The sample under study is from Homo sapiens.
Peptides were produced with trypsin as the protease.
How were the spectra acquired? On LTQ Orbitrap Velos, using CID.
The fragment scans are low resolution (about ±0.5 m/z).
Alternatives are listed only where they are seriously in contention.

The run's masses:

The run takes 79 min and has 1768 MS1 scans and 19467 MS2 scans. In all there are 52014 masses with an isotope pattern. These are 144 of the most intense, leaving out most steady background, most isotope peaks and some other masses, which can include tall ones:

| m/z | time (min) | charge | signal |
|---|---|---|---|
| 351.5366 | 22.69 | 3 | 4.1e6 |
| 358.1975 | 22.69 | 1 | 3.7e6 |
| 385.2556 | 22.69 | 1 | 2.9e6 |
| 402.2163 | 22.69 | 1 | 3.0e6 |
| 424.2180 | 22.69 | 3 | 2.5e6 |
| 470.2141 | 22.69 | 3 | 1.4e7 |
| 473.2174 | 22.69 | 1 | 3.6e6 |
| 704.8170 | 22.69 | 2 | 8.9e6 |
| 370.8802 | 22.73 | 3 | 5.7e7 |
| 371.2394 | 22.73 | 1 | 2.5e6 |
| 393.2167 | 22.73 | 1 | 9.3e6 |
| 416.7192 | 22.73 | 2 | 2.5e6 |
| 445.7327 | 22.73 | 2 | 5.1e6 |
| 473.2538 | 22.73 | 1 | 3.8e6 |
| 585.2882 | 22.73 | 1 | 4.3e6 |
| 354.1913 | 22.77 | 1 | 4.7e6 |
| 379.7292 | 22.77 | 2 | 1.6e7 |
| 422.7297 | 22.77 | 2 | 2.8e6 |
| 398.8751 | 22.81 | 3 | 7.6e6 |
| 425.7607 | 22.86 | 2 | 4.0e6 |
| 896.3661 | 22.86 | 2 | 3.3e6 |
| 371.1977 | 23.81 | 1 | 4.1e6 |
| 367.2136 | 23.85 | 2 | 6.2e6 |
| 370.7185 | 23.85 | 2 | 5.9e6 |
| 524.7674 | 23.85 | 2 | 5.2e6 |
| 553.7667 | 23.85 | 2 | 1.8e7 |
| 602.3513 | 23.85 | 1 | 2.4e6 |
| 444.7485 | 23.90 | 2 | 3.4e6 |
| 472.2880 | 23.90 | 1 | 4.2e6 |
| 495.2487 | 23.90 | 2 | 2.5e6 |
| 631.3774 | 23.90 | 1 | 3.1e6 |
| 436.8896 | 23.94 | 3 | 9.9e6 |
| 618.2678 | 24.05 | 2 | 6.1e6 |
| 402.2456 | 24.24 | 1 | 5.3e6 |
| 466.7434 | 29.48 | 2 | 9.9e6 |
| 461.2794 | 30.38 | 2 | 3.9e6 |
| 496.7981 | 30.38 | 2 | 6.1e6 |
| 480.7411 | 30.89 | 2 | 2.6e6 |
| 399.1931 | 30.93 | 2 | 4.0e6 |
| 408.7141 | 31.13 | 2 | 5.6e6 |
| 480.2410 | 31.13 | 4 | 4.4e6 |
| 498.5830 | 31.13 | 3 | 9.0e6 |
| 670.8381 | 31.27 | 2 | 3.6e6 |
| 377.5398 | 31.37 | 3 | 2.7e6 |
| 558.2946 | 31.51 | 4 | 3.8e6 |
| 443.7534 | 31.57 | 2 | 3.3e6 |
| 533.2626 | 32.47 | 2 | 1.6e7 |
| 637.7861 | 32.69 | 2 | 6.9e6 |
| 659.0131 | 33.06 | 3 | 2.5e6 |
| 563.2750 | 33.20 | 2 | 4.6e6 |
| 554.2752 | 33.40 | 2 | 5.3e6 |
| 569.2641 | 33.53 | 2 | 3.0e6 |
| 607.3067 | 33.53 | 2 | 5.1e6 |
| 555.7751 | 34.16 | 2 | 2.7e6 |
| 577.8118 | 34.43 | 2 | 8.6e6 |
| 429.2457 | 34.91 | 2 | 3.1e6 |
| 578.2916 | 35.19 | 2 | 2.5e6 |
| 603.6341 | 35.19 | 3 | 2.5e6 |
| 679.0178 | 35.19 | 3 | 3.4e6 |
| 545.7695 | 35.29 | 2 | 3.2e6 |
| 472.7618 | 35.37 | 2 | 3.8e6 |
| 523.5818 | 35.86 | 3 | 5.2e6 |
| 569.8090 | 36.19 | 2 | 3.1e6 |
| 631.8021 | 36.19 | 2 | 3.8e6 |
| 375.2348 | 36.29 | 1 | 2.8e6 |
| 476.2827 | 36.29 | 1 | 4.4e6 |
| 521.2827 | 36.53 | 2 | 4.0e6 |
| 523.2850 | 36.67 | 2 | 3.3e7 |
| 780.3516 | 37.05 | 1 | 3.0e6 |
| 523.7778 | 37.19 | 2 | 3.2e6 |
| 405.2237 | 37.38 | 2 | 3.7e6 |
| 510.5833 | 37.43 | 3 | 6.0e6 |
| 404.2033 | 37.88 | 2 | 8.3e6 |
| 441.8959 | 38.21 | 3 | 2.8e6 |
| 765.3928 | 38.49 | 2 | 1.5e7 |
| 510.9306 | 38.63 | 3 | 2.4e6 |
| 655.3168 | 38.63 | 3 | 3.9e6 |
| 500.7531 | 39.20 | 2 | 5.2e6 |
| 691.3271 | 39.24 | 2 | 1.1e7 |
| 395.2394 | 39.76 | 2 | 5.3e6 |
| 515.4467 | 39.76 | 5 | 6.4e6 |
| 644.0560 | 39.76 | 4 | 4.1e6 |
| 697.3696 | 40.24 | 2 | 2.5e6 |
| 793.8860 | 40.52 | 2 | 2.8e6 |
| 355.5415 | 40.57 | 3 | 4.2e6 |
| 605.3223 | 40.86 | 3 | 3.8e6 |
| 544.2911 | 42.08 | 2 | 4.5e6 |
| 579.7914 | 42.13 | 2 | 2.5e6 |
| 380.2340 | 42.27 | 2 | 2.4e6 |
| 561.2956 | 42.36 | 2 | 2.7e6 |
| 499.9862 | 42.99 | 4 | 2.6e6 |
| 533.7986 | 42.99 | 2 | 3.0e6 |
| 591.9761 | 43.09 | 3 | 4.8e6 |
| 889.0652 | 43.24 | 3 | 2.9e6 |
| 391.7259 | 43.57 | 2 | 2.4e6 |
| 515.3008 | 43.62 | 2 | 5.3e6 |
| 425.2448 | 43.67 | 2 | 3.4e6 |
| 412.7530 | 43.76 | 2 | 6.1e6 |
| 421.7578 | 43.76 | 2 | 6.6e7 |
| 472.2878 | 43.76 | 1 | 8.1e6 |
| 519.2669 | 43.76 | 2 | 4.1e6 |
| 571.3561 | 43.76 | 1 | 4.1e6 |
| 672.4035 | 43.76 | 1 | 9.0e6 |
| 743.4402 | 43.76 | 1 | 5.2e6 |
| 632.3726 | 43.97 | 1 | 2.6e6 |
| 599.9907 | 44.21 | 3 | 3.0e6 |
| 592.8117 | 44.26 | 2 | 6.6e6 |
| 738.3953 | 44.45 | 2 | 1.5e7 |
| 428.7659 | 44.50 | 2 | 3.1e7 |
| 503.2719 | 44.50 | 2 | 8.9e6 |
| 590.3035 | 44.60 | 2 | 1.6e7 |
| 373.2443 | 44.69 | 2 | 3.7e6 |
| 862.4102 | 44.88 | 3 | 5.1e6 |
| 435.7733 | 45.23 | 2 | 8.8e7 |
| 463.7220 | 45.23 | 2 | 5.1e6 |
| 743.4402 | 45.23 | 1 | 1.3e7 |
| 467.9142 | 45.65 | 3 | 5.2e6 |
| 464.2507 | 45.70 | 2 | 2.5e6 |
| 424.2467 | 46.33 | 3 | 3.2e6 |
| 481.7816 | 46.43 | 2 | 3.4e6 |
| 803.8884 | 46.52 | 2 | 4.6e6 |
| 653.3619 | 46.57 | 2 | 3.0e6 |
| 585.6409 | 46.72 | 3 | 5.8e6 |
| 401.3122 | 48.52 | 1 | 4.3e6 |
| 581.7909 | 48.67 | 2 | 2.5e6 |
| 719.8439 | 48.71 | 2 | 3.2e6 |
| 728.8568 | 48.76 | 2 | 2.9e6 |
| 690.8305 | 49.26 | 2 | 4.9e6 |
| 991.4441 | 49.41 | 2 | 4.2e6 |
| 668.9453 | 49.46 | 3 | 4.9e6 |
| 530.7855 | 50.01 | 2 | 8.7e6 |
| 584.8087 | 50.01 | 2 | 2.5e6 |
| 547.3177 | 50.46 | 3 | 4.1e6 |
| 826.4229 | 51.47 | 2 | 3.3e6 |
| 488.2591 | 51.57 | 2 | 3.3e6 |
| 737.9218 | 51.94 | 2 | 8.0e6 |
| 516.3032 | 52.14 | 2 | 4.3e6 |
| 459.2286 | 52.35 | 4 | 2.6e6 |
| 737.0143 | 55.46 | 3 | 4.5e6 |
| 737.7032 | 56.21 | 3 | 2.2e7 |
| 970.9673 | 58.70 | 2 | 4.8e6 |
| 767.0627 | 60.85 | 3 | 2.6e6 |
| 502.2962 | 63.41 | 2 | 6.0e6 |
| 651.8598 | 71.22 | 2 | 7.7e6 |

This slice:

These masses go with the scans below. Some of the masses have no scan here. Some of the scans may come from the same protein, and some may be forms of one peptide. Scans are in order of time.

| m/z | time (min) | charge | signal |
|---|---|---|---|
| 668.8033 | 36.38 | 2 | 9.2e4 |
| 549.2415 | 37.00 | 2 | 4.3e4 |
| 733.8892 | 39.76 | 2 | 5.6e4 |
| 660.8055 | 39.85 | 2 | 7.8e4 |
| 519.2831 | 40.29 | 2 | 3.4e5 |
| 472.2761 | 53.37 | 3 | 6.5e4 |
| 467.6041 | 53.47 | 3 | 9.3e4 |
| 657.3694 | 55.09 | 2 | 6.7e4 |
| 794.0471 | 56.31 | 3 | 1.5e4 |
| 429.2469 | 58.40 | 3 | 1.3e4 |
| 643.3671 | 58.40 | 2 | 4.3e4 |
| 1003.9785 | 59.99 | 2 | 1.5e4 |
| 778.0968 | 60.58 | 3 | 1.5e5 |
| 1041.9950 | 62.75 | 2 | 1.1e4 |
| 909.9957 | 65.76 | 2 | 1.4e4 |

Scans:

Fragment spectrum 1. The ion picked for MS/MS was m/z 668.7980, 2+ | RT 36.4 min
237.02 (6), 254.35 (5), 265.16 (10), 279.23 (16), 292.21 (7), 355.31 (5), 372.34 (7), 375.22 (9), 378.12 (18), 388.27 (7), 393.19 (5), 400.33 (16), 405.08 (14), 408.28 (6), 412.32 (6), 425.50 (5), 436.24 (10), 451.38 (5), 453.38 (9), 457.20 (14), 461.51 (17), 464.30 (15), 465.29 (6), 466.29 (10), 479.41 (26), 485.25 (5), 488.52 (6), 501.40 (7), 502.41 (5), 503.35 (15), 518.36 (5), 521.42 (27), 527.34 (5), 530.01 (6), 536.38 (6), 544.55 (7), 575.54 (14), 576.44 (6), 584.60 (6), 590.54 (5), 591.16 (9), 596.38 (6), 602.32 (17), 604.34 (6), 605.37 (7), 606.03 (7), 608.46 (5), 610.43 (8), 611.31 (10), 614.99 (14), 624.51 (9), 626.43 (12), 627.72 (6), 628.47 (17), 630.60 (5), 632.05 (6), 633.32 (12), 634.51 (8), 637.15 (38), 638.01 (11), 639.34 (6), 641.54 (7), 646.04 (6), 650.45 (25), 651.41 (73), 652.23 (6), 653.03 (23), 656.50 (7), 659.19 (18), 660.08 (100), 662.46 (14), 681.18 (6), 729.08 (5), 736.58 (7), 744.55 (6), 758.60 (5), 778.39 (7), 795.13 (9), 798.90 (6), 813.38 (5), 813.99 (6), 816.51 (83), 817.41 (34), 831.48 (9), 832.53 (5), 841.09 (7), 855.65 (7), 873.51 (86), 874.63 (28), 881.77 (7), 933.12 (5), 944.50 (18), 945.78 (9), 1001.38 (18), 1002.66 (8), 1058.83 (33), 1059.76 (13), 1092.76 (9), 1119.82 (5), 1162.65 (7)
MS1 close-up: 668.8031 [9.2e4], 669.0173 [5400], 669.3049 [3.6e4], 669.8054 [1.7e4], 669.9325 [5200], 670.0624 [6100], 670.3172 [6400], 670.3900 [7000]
Interpreted peaks: y4 488.52 | y5 575.54 | y6 662.46 | y8 816.51 | y9 873.51 | y11 1001.38 | y12 1058.83 | b2 279.23 | b4 393.19 | b5 464.30 | b6 521.42 | b13 1162.65 | b6-H2O 503.35 | b10-H2O 831.48 | a5 436.24 | y3 or b4-H2O 375.22 | y10 or b11-H2O 944.50 | p-H2O++ 660.08 | b5 M+1 465.29 | y5 M+1 576.44 | y8 M+1 817.41 | b10-H2O M+1 832.53 | y9 M+1 874.63 | y12 M+1 1059.76
Sequence: M[+15.9949]MGGAGPGSSLEAR
Est. probability: 60%
Competing matches: MM[+15.9949]GGAGPGSSLEAR (confidence 40%)

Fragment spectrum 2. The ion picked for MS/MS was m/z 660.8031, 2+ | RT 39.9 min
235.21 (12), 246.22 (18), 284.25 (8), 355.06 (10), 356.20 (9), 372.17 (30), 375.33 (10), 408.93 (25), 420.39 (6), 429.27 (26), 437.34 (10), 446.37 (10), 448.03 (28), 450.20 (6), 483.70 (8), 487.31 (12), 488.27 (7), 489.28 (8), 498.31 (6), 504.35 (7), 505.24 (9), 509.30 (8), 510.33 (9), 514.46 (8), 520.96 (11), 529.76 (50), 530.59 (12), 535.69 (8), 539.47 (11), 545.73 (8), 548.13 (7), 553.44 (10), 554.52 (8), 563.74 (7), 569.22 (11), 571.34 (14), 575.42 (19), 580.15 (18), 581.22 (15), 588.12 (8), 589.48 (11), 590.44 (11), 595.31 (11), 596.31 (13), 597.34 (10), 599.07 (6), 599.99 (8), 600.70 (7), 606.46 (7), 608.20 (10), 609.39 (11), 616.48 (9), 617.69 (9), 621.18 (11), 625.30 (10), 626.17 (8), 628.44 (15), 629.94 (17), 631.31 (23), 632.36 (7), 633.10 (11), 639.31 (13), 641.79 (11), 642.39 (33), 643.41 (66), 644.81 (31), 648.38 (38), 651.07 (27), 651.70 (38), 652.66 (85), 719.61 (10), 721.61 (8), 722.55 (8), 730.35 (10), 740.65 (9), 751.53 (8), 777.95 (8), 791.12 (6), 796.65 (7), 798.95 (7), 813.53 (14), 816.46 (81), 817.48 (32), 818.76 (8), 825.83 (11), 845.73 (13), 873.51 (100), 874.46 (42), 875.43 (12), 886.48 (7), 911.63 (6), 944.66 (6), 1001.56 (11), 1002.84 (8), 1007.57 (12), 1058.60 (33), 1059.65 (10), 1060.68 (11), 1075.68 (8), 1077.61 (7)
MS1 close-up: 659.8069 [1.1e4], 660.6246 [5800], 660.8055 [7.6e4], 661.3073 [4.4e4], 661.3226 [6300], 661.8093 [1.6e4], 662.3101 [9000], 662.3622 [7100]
Interpreted peaks: y2 246.22 | y3 375.33 | y5 575.42 | y8 816.46 | y8++ 408.93 | y9 873.51 | y9++ 437.34 | y10 944.66 | y11 1001.56 | y12 1058.60 | y12++ 529.76 | y13++ 595.31 | b6 505.24 | b6-H2O 487.31 | a2 235.21 | p-H2O++ 651.70 | p-NH3++ 652.66 | y8 M+1 817.48 | y9 M+1 874.46 | y12 M+1 1059.65
Sequence: MMGGAGPGSSLEAR
Est. probability: 99%

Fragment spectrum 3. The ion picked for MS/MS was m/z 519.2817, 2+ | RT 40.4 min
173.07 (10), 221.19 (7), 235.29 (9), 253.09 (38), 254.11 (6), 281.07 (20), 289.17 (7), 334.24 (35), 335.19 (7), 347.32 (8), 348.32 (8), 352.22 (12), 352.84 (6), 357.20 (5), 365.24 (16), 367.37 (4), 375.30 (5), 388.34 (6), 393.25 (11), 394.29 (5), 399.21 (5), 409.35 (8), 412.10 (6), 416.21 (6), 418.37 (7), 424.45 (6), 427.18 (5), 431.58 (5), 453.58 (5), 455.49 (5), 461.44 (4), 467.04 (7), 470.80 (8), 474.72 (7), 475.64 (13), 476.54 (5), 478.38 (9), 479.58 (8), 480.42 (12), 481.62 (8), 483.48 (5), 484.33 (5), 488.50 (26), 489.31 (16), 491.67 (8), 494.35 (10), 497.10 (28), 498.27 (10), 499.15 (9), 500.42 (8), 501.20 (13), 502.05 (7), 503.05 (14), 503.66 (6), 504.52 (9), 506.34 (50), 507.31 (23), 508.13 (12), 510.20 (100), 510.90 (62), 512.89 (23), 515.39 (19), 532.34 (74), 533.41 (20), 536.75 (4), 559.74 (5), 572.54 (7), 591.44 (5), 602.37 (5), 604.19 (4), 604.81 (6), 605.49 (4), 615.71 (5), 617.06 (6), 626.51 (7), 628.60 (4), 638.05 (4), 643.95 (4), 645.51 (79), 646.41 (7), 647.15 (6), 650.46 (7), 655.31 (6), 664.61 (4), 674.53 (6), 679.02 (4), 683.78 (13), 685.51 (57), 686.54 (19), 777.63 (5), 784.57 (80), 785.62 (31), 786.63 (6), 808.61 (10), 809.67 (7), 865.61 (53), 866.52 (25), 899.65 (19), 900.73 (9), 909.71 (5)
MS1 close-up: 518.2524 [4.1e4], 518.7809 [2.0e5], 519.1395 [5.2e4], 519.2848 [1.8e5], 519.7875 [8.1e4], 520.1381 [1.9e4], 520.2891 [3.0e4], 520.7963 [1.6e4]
Interpreted peaks: y3 289.17 | y4 388.34 | y6 532.34 | y7 645.51 | y8 808.61 | y9 865.61 | b2 173.07 | b4 393.25 | b5 506.34 | b7 650.46 | y6-NH3 515.39 | b4-H2O 375.30 | a4 365.24 | p-H2O++ 510.20 | y6 M+1 533.41 | y7 M+1 646.41 | y8 M+1 809.67 | y9 M+1 866.52
Sequence: ATGYLGSVAAK
Est. probability: 99%

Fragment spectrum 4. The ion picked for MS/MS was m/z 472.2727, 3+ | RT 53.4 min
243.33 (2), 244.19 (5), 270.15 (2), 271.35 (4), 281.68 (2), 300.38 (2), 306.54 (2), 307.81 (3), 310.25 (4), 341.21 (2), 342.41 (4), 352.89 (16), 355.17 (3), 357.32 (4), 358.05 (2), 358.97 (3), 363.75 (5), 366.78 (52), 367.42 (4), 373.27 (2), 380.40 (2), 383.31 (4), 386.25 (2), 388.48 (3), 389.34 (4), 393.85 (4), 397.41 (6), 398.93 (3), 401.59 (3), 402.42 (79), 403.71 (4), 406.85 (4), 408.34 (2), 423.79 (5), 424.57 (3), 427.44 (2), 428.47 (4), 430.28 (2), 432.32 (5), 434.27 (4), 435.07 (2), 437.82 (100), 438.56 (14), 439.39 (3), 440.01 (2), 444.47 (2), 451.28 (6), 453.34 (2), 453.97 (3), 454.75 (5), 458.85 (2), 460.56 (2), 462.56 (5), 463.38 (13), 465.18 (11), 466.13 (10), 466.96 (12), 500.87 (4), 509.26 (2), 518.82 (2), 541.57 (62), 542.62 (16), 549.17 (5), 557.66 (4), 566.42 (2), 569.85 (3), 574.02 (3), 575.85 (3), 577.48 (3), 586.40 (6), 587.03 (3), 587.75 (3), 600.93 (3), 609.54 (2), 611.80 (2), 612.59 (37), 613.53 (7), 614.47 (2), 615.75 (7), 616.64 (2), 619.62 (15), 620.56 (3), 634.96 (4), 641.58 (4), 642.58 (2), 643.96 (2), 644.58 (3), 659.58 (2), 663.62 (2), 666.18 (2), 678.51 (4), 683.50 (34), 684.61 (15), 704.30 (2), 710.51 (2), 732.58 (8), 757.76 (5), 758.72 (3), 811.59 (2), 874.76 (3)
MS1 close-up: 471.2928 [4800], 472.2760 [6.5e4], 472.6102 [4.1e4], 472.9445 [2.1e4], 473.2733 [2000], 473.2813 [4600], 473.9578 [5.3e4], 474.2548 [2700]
Interpreted peaks: y3 357.32 | y4 444.47 | y5 541.57 | y6 612.59 | y7 683.50 | b3 465.18 | b5 619.62 | b6 732.58 | b6++ 366.78 | b7++ 402.42 | b8 874.76 | b8++ 437.82 | y5 M+1 542.62 | y6 M+1 613.53 | b5 M+1 620.56 | y7 M+1 684.61
Sequence: K[+42.0470]M[+15.9949]FPGLAAPSLPK
Est. probability: 65%
Competing matches: K[+42.0470]MFP[+15.9949]GLAAPSLPK (confidence 20%)

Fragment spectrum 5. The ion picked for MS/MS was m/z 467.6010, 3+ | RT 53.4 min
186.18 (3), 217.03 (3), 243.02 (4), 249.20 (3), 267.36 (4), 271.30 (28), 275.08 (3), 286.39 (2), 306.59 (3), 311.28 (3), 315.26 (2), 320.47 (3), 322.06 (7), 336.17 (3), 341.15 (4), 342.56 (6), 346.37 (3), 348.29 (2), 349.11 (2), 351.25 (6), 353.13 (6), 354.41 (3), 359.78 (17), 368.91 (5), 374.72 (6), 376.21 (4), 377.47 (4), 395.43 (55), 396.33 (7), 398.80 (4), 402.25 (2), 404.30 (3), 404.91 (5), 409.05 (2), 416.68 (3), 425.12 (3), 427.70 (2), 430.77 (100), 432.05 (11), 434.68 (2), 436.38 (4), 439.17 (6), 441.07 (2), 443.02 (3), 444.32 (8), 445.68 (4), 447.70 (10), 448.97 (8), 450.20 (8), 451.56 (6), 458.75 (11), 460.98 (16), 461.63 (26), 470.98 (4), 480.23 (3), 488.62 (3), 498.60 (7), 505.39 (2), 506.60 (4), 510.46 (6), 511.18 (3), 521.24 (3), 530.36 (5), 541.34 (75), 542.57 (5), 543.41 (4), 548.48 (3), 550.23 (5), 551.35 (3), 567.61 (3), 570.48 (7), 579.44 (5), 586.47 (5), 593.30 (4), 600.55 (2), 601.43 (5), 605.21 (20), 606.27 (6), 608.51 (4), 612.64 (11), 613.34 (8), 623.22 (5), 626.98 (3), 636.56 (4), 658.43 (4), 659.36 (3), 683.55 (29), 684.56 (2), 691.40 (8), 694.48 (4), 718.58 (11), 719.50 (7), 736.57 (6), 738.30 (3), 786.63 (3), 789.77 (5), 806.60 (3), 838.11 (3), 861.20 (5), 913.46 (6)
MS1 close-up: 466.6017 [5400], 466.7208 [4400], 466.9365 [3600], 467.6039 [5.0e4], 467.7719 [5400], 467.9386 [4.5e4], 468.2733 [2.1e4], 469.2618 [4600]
Interpreted peaks: y4 444.32 | y5 541.34 | y5++ 271.30 | y6 612.64 | y7 683.55 | b5 605.21 | b6 718.58 | b6++ 359.78 | b7++ 395.43 | b8++ 430.77 | p-H2O+++ 461.63 | b5 M+1 606.27 | y7 M+1 684.56
Sequence: K[+28.0313]M[+15.9949]FPGLAAPSLPK
Est. probability: 60%
Competing matches: K[+28.0313]MFP[+15.9949]GLAAPSLPK (confidence 25%)

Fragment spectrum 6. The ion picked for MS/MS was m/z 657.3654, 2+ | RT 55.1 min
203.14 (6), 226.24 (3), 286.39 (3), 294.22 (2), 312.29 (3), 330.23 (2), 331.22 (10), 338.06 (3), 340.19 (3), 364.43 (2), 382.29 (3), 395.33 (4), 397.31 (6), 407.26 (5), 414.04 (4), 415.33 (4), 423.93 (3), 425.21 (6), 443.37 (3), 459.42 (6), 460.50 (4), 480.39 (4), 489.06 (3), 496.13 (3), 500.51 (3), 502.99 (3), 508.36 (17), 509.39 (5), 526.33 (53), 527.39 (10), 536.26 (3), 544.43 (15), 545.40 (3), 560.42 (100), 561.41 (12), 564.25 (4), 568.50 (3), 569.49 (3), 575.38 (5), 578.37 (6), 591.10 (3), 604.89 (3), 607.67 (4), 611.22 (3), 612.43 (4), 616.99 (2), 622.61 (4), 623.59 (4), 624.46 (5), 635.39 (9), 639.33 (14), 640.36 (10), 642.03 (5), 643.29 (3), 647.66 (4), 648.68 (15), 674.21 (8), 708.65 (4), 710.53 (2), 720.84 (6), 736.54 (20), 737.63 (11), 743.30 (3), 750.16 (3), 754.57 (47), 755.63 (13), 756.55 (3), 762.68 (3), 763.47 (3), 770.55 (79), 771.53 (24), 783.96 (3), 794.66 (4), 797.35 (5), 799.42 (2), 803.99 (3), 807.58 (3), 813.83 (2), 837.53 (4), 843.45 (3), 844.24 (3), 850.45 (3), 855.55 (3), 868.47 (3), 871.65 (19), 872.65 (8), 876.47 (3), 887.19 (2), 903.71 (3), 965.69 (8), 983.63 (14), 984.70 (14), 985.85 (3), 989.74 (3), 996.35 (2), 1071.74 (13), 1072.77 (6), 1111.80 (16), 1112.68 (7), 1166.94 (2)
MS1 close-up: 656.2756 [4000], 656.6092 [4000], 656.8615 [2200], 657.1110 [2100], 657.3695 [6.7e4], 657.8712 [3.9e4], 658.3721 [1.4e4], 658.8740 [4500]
Interpreted peaks: y2 203.14 | y3 331.22 | y5 459.42 | y6 560.42 | y8 770.55 | y9 871.65 | y10 984.70 | y11 1071.74 | b3 330.23 | b4 443.37 | b5 544.43 | b7 754.57 | b8 855.55 | b10 983.63 | b11 1111.80 | b3-H2O 312.29 | b5-H2O 526.33 | b7-H2O 736.54 | b8-H2O 837.53 | b10-H2O 965.69 | a4 415.33 | p-H2O++ 648.68 | b5-H2O M+1 527.39 | b5 M+1 545.40 | y6 M+1 561.41 | b7-H2O M+1 737.63 | b7 M+1 755.63 | y8 M+1 771.53 | y9 M+1 872.65 | y10 M+1 985.85 | y11 M+1 1072.77 | b11 M+1 1112.68
Sequence: ELSLTPITGAKPS
Est. probability: 99%

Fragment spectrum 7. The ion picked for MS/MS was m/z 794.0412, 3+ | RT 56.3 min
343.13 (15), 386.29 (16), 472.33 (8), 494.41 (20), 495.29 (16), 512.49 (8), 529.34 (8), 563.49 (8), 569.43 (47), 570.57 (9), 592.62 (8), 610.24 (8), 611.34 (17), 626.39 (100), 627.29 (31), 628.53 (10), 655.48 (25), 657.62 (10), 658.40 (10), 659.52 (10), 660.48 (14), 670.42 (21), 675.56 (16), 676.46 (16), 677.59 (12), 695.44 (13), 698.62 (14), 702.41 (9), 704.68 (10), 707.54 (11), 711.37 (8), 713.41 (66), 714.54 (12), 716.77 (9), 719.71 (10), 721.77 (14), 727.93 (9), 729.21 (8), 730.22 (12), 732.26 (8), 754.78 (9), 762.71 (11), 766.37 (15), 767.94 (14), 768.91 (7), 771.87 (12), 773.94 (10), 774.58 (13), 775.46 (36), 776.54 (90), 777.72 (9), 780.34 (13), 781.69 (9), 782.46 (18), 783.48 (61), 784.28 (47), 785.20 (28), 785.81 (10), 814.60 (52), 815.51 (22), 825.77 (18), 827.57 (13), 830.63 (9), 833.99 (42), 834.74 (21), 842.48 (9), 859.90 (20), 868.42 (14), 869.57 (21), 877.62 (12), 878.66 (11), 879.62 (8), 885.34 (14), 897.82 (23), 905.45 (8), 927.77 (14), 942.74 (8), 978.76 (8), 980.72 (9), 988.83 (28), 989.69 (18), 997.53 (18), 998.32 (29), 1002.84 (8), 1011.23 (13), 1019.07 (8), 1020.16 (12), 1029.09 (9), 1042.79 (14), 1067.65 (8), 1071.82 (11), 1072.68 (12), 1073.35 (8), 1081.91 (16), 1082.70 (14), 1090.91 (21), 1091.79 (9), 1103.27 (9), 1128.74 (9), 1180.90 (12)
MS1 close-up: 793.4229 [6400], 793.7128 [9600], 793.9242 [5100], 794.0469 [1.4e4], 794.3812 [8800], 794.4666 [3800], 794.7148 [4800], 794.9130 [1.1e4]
Interpreted peaks: y3 343.13 | y4 472.33 | y5 569.43 | y6 626.39 | y7 713.41 | y8 814.60 | y14++ 719.71 | y17++ 885.34 | y19++ 997.53 | y20++ 1090.91 | b3 386.29 | b5 611.34 | b7 827.57 | b14++ 783.48 | b15++ 833.99 | b16++ 877.62 | b19++ 1019.07 | b20++ 1067.65 | b21++ 1103.27 | y5 M+1 570.57 | y6 M+1 627.29 | y7 M+1 714.54 | y8 M+1 815.51
Sequence: AQWPQSEDEGPLNLTSGPEPAR as its M+1 isotope
Est. probability: 90%
Competing matches: AQWPQSEDEGPLN[+0.9840]LTSGPEPAR (confidence 10%)

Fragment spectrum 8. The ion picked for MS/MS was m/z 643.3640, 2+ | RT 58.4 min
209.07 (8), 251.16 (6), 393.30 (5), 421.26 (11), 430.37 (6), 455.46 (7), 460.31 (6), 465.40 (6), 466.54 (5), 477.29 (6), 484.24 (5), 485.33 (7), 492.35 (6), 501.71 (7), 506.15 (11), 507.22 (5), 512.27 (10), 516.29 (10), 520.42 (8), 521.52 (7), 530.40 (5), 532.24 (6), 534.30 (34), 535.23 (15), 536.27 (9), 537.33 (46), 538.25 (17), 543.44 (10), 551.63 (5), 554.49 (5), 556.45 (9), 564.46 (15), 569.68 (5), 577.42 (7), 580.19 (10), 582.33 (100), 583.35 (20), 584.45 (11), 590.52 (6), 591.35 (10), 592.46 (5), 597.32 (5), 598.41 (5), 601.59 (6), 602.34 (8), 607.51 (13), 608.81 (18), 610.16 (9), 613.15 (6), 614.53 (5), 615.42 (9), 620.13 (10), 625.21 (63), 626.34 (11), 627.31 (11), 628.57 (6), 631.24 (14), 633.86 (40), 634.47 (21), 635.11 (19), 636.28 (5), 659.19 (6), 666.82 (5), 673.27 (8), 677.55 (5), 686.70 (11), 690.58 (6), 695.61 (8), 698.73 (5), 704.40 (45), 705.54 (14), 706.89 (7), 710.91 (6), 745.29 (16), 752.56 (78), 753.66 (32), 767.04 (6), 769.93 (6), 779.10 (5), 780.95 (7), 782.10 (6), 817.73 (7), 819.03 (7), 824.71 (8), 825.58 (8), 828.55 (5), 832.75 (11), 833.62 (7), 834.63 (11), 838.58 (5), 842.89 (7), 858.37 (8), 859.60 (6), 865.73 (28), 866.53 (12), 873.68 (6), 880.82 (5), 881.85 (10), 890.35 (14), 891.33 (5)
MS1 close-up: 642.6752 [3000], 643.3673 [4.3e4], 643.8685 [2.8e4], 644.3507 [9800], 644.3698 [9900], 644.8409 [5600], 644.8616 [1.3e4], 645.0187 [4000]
Interpreted peaks: y5 485.33 | y6 582.33 | y7 695.61 | y8 752.56 | y9 865.73 | y11++ 537.33 | b4 421.26 | b5 534.30 | b6 591.35 | b7 704.40 | b5-H2O 516.29 | a4 393.30 | p-H2O++ 634.47 | b5 M+1 535.23 | y6 M+1 583.35 | b6 M+1 592.46 | b7 M+1 705.54 | y8 M+1 753.66 | y9 M+1 866.53
Sequence: PDAHLGLPPGLAK
Est. probability: 99%

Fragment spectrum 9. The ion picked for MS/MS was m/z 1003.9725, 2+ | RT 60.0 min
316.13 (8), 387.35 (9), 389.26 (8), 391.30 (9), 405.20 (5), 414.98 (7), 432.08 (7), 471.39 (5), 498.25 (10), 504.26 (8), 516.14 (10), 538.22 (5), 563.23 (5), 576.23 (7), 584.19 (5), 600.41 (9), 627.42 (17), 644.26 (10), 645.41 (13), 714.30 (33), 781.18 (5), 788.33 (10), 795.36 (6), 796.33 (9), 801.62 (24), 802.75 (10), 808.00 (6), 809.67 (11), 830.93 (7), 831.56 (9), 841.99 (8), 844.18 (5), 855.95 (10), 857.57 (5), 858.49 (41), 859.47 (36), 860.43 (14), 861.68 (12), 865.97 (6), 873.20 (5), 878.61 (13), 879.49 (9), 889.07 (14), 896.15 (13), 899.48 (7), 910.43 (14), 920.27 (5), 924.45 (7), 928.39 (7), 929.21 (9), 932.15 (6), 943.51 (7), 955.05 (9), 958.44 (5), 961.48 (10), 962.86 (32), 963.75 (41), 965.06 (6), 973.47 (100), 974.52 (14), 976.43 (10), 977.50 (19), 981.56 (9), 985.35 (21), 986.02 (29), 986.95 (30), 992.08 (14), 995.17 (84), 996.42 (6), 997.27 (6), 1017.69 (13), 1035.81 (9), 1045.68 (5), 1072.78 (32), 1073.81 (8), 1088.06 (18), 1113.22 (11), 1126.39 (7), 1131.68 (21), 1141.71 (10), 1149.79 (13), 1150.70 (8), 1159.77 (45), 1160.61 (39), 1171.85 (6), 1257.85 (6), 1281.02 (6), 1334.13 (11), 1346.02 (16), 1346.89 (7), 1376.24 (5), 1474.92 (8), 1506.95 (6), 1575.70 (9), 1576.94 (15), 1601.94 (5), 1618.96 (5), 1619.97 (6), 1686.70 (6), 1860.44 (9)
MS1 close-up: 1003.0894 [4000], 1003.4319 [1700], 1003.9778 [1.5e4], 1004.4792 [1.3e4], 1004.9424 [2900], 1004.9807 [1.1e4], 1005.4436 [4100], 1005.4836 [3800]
Interpreted peaks: y3 389.26 | y4 504.26 | y6 714.30 | y7 801.62 | y8 858.49 | y9 973.47 | y10 1072.78 | y11 1159.77 | y12 1346.02 | y13 1474.92 | y14 1575.70 | b10 1149.79 | b15 1618.96 | y5-NH3 600.41 | y11-H2O 1141.71 | b3-NH3 316.13 | b6-H2O 644.26 | b6-NH3 645.41 | b7-NH3 831.56 | b9-NH3 1017.69 | b10-H2O 1131.68 | b15-NH3 1601.94 | p-H2O++ 995.17 | y7 M+1 802.75 | y9 M+1 974.52 | y10 M+1 1073.81 | b10 M+1 1150.70 | y11 M+1 1160.61 | y12 M+1 1346.89 | b15 M+1 1619.97
Sequence: QM[+15.9949]GVTEWSVN[+0.9840]GSPIDTLR
Est. probability: 98%

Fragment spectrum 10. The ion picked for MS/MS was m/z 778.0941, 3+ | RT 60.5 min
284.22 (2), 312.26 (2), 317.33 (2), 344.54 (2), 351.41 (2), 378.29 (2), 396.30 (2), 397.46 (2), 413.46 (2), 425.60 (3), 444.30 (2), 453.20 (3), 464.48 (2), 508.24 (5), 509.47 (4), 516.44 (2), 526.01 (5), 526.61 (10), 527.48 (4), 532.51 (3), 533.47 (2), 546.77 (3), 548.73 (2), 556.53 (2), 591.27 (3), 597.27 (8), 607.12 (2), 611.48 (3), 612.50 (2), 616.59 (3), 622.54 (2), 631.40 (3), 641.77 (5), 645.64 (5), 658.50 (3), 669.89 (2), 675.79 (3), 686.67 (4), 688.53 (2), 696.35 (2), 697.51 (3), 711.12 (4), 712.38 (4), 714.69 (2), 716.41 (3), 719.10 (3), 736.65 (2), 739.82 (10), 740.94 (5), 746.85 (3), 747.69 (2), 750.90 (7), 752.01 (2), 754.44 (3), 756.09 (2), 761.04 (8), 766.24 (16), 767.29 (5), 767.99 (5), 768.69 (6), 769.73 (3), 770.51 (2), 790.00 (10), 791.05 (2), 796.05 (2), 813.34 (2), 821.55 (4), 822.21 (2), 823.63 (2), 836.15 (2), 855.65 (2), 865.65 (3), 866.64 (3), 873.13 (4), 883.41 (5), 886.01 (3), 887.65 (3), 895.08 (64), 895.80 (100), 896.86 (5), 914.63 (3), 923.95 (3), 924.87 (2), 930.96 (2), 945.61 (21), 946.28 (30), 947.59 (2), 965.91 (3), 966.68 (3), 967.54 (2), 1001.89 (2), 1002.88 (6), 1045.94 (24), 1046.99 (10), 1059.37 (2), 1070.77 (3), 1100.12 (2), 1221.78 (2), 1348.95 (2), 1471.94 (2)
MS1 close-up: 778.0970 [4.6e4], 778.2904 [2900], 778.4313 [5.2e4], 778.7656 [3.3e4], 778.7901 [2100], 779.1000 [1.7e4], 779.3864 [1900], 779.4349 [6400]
Compared with scan 6, the neutral mass is about 1018.54 Da heavier. Recurring here: that scan's b7 and b8. Moved by the same mass: that scan's y2 to 1221.78 (y13 here).
Interpreted peaks: y13 1221.78 | y13++ 611.48 | y15++ 711.12 | y16++ 739.82 | y17++ 790.00 | y19++ 895.08 | y20++ 945.61 | y22++ 1045.94 | b7 754.44 | b8 855.65
Sequence: ELSLTPITGAKPSATGYLGSVAAK
Est. probability: 99%

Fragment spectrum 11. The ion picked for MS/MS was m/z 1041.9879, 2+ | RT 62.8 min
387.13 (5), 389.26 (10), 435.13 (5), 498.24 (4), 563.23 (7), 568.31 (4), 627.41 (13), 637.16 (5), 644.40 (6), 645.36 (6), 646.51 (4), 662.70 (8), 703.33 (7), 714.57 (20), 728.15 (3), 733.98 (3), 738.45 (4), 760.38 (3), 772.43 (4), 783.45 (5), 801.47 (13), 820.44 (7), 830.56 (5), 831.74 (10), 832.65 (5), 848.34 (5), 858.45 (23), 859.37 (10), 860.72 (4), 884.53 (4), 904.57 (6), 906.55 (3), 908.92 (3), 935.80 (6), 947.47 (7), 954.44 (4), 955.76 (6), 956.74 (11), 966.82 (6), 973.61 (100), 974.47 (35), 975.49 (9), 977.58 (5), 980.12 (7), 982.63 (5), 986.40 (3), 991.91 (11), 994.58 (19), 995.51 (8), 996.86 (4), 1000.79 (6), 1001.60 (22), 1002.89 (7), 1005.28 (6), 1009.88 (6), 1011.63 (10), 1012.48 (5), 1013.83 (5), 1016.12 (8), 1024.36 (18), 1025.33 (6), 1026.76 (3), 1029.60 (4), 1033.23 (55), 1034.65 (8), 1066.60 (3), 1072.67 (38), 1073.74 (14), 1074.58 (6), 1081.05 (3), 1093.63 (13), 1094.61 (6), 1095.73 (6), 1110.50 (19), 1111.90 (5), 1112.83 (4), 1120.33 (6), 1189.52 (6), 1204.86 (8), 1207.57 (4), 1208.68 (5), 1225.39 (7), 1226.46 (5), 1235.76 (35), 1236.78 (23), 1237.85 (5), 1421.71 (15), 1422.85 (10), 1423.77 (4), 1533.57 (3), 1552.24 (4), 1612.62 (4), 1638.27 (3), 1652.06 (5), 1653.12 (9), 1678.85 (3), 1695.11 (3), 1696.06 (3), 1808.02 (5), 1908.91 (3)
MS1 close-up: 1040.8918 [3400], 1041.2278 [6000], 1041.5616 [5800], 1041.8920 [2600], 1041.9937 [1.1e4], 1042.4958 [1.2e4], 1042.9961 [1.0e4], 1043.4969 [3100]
Interpreted peaks: y3 389.26 | y6 714.57 | y7 801.47 | y8 858.45 | y9 973.61 | y10 1072.67 | y11 1235.76 | y12 1421.71 | y16 1808.02 | y16++ 904.57 | b7 848.34 | b8 1011.63 | b9 1110.50 | b17 1908.91 | y7-H2O 783.45 | b6-H2O 644.40 | b8-NH3 994.58 | b9-NH3 1093.63 | b10-H2O 1207.57 | b10-NH3 1208.68 | a7 820.44 | p-H2O++ 1033.23 | y8 M+1 859.37 | y9 M+1 974.47 | b8-NH3 M+1 995.51 | b8 M+1 1012.48 | y10 M+1 1073.74 | b9-NH3 M+1 1094.61 | y11 M+1 1236.78 | y12 M+1 1422.85
Sequence: QM[+15.9949]GVTEWYVN[+0.9840]GSPIDTLR
Est. probability: 99%

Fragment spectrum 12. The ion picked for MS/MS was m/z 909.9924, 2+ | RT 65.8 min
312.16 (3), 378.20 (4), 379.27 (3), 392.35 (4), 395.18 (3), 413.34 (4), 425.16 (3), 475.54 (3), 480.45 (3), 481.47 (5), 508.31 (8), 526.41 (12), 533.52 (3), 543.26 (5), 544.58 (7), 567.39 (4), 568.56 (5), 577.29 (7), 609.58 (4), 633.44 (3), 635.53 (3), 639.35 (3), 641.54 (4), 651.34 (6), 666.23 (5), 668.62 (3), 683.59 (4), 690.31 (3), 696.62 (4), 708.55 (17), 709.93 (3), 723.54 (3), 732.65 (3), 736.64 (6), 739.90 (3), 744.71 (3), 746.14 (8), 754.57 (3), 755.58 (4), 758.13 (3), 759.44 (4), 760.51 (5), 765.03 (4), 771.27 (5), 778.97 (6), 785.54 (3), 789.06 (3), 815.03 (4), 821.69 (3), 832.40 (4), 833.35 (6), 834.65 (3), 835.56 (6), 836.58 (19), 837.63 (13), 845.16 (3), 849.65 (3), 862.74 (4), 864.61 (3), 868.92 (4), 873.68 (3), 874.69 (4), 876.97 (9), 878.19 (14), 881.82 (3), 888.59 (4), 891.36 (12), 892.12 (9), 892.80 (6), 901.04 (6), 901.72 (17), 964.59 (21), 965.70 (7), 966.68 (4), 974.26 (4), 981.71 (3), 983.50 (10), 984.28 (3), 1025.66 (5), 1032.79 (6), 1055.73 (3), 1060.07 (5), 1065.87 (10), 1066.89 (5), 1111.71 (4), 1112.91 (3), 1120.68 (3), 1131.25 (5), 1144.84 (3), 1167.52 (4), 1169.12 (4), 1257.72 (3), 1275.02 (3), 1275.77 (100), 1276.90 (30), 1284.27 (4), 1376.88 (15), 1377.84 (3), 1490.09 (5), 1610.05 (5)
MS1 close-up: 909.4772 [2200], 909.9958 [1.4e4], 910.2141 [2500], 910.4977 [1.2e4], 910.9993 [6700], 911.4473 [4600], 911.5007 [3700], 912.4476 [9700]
Against scan 6, the neutral mass is about 505.25 Da heavier. Recurring here: that scan's b5, b7, b10 and b11. Moved by the same mass: that scan's y2 to 708.55 (y7 here), y3 to 836.58 (y8 here), y5 to 964.59 (y10 here), y6 to 1065.87 (y11 here), y8 to 1275.77 (y13 here).
Interpreted peaks: y7 708.55 | y8 836.58 | y10 964.59 | y11 1065.87 | y13 1275.77 | y14 1376.88 | y15 1490.09 | b5 544.58 | b6 641.54 | b7 754.57 | b10 983.50 | b11 1111.71 | y13-H2O 1257.72 | b5-H2O 526.41 | y11 M+1 1066.89 | b11 M+1 1112.91 | y13 M+1 1276.90 | y14 M+1 1377.84
Sequence: ELSLTPITGAKPSATGYL
Est. probability: 99%

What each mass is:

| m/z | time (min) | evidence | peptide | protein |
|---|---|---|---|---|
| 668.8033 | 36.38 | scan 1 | M[+15.9949]MGGAGPGSSLEAR (site uncertain) | WIZ |
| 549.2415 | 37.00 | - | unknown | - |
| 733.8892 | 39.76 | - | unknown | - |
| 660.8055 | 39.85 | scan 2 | MMGGAGPGSSLEAR | WIZ |
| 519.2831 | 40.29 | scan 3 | ATGYLGSVAAK | WIZ |
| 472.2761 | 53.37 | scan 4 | K[+42.0470]M[+15.9949]FPGLAAPSLPK (site uncertain) | WIZ |
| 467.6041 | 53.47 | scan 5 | K[+28.0313]M[+15.9949]FPGLAAPSLPK (site uncertain) | WIZ |
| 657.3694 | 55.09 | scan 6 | ELSLTPITGAKPS | WIZ |
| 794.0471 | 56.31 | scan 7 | AQWPQSEDEGPLNLTSGPEPAR as its M+1 isotope | WIZ |
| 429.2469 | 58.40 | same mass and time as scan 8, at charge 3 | PDAHLGLPPGLAK | WIZ |
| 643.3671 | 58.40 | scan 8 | PDAHLGLPPGLAK | WIZ |
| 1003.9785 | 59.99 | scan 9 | QM[+15.9949]GVTEWSVN[+0.9840]GSPIDTLR | WIZ |
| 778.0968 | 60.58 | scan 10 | ELSLTPITGAKPSATGYLGSVAAK | WIZ |
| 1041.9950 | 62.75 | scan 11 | QM[+15.9949]GVTEWYVN[+0.9840]GSPIDTLR | WIZ |
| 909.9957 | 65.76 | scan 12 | ELSLTPITGAKPSATGYL | WIZ |

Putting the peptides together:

- Scans 1, 2, 3, 4, 5, 6, 7, 8, 9, 10, 11 and 12: 10 peptides of Protein Wiz (WIZ, O95785). These scans cover residues 921-933, 1020-1041, 1068-1085, 1113-1126, 1162-1174, 1252-1269 and 1333-1356 of its 1651 residues.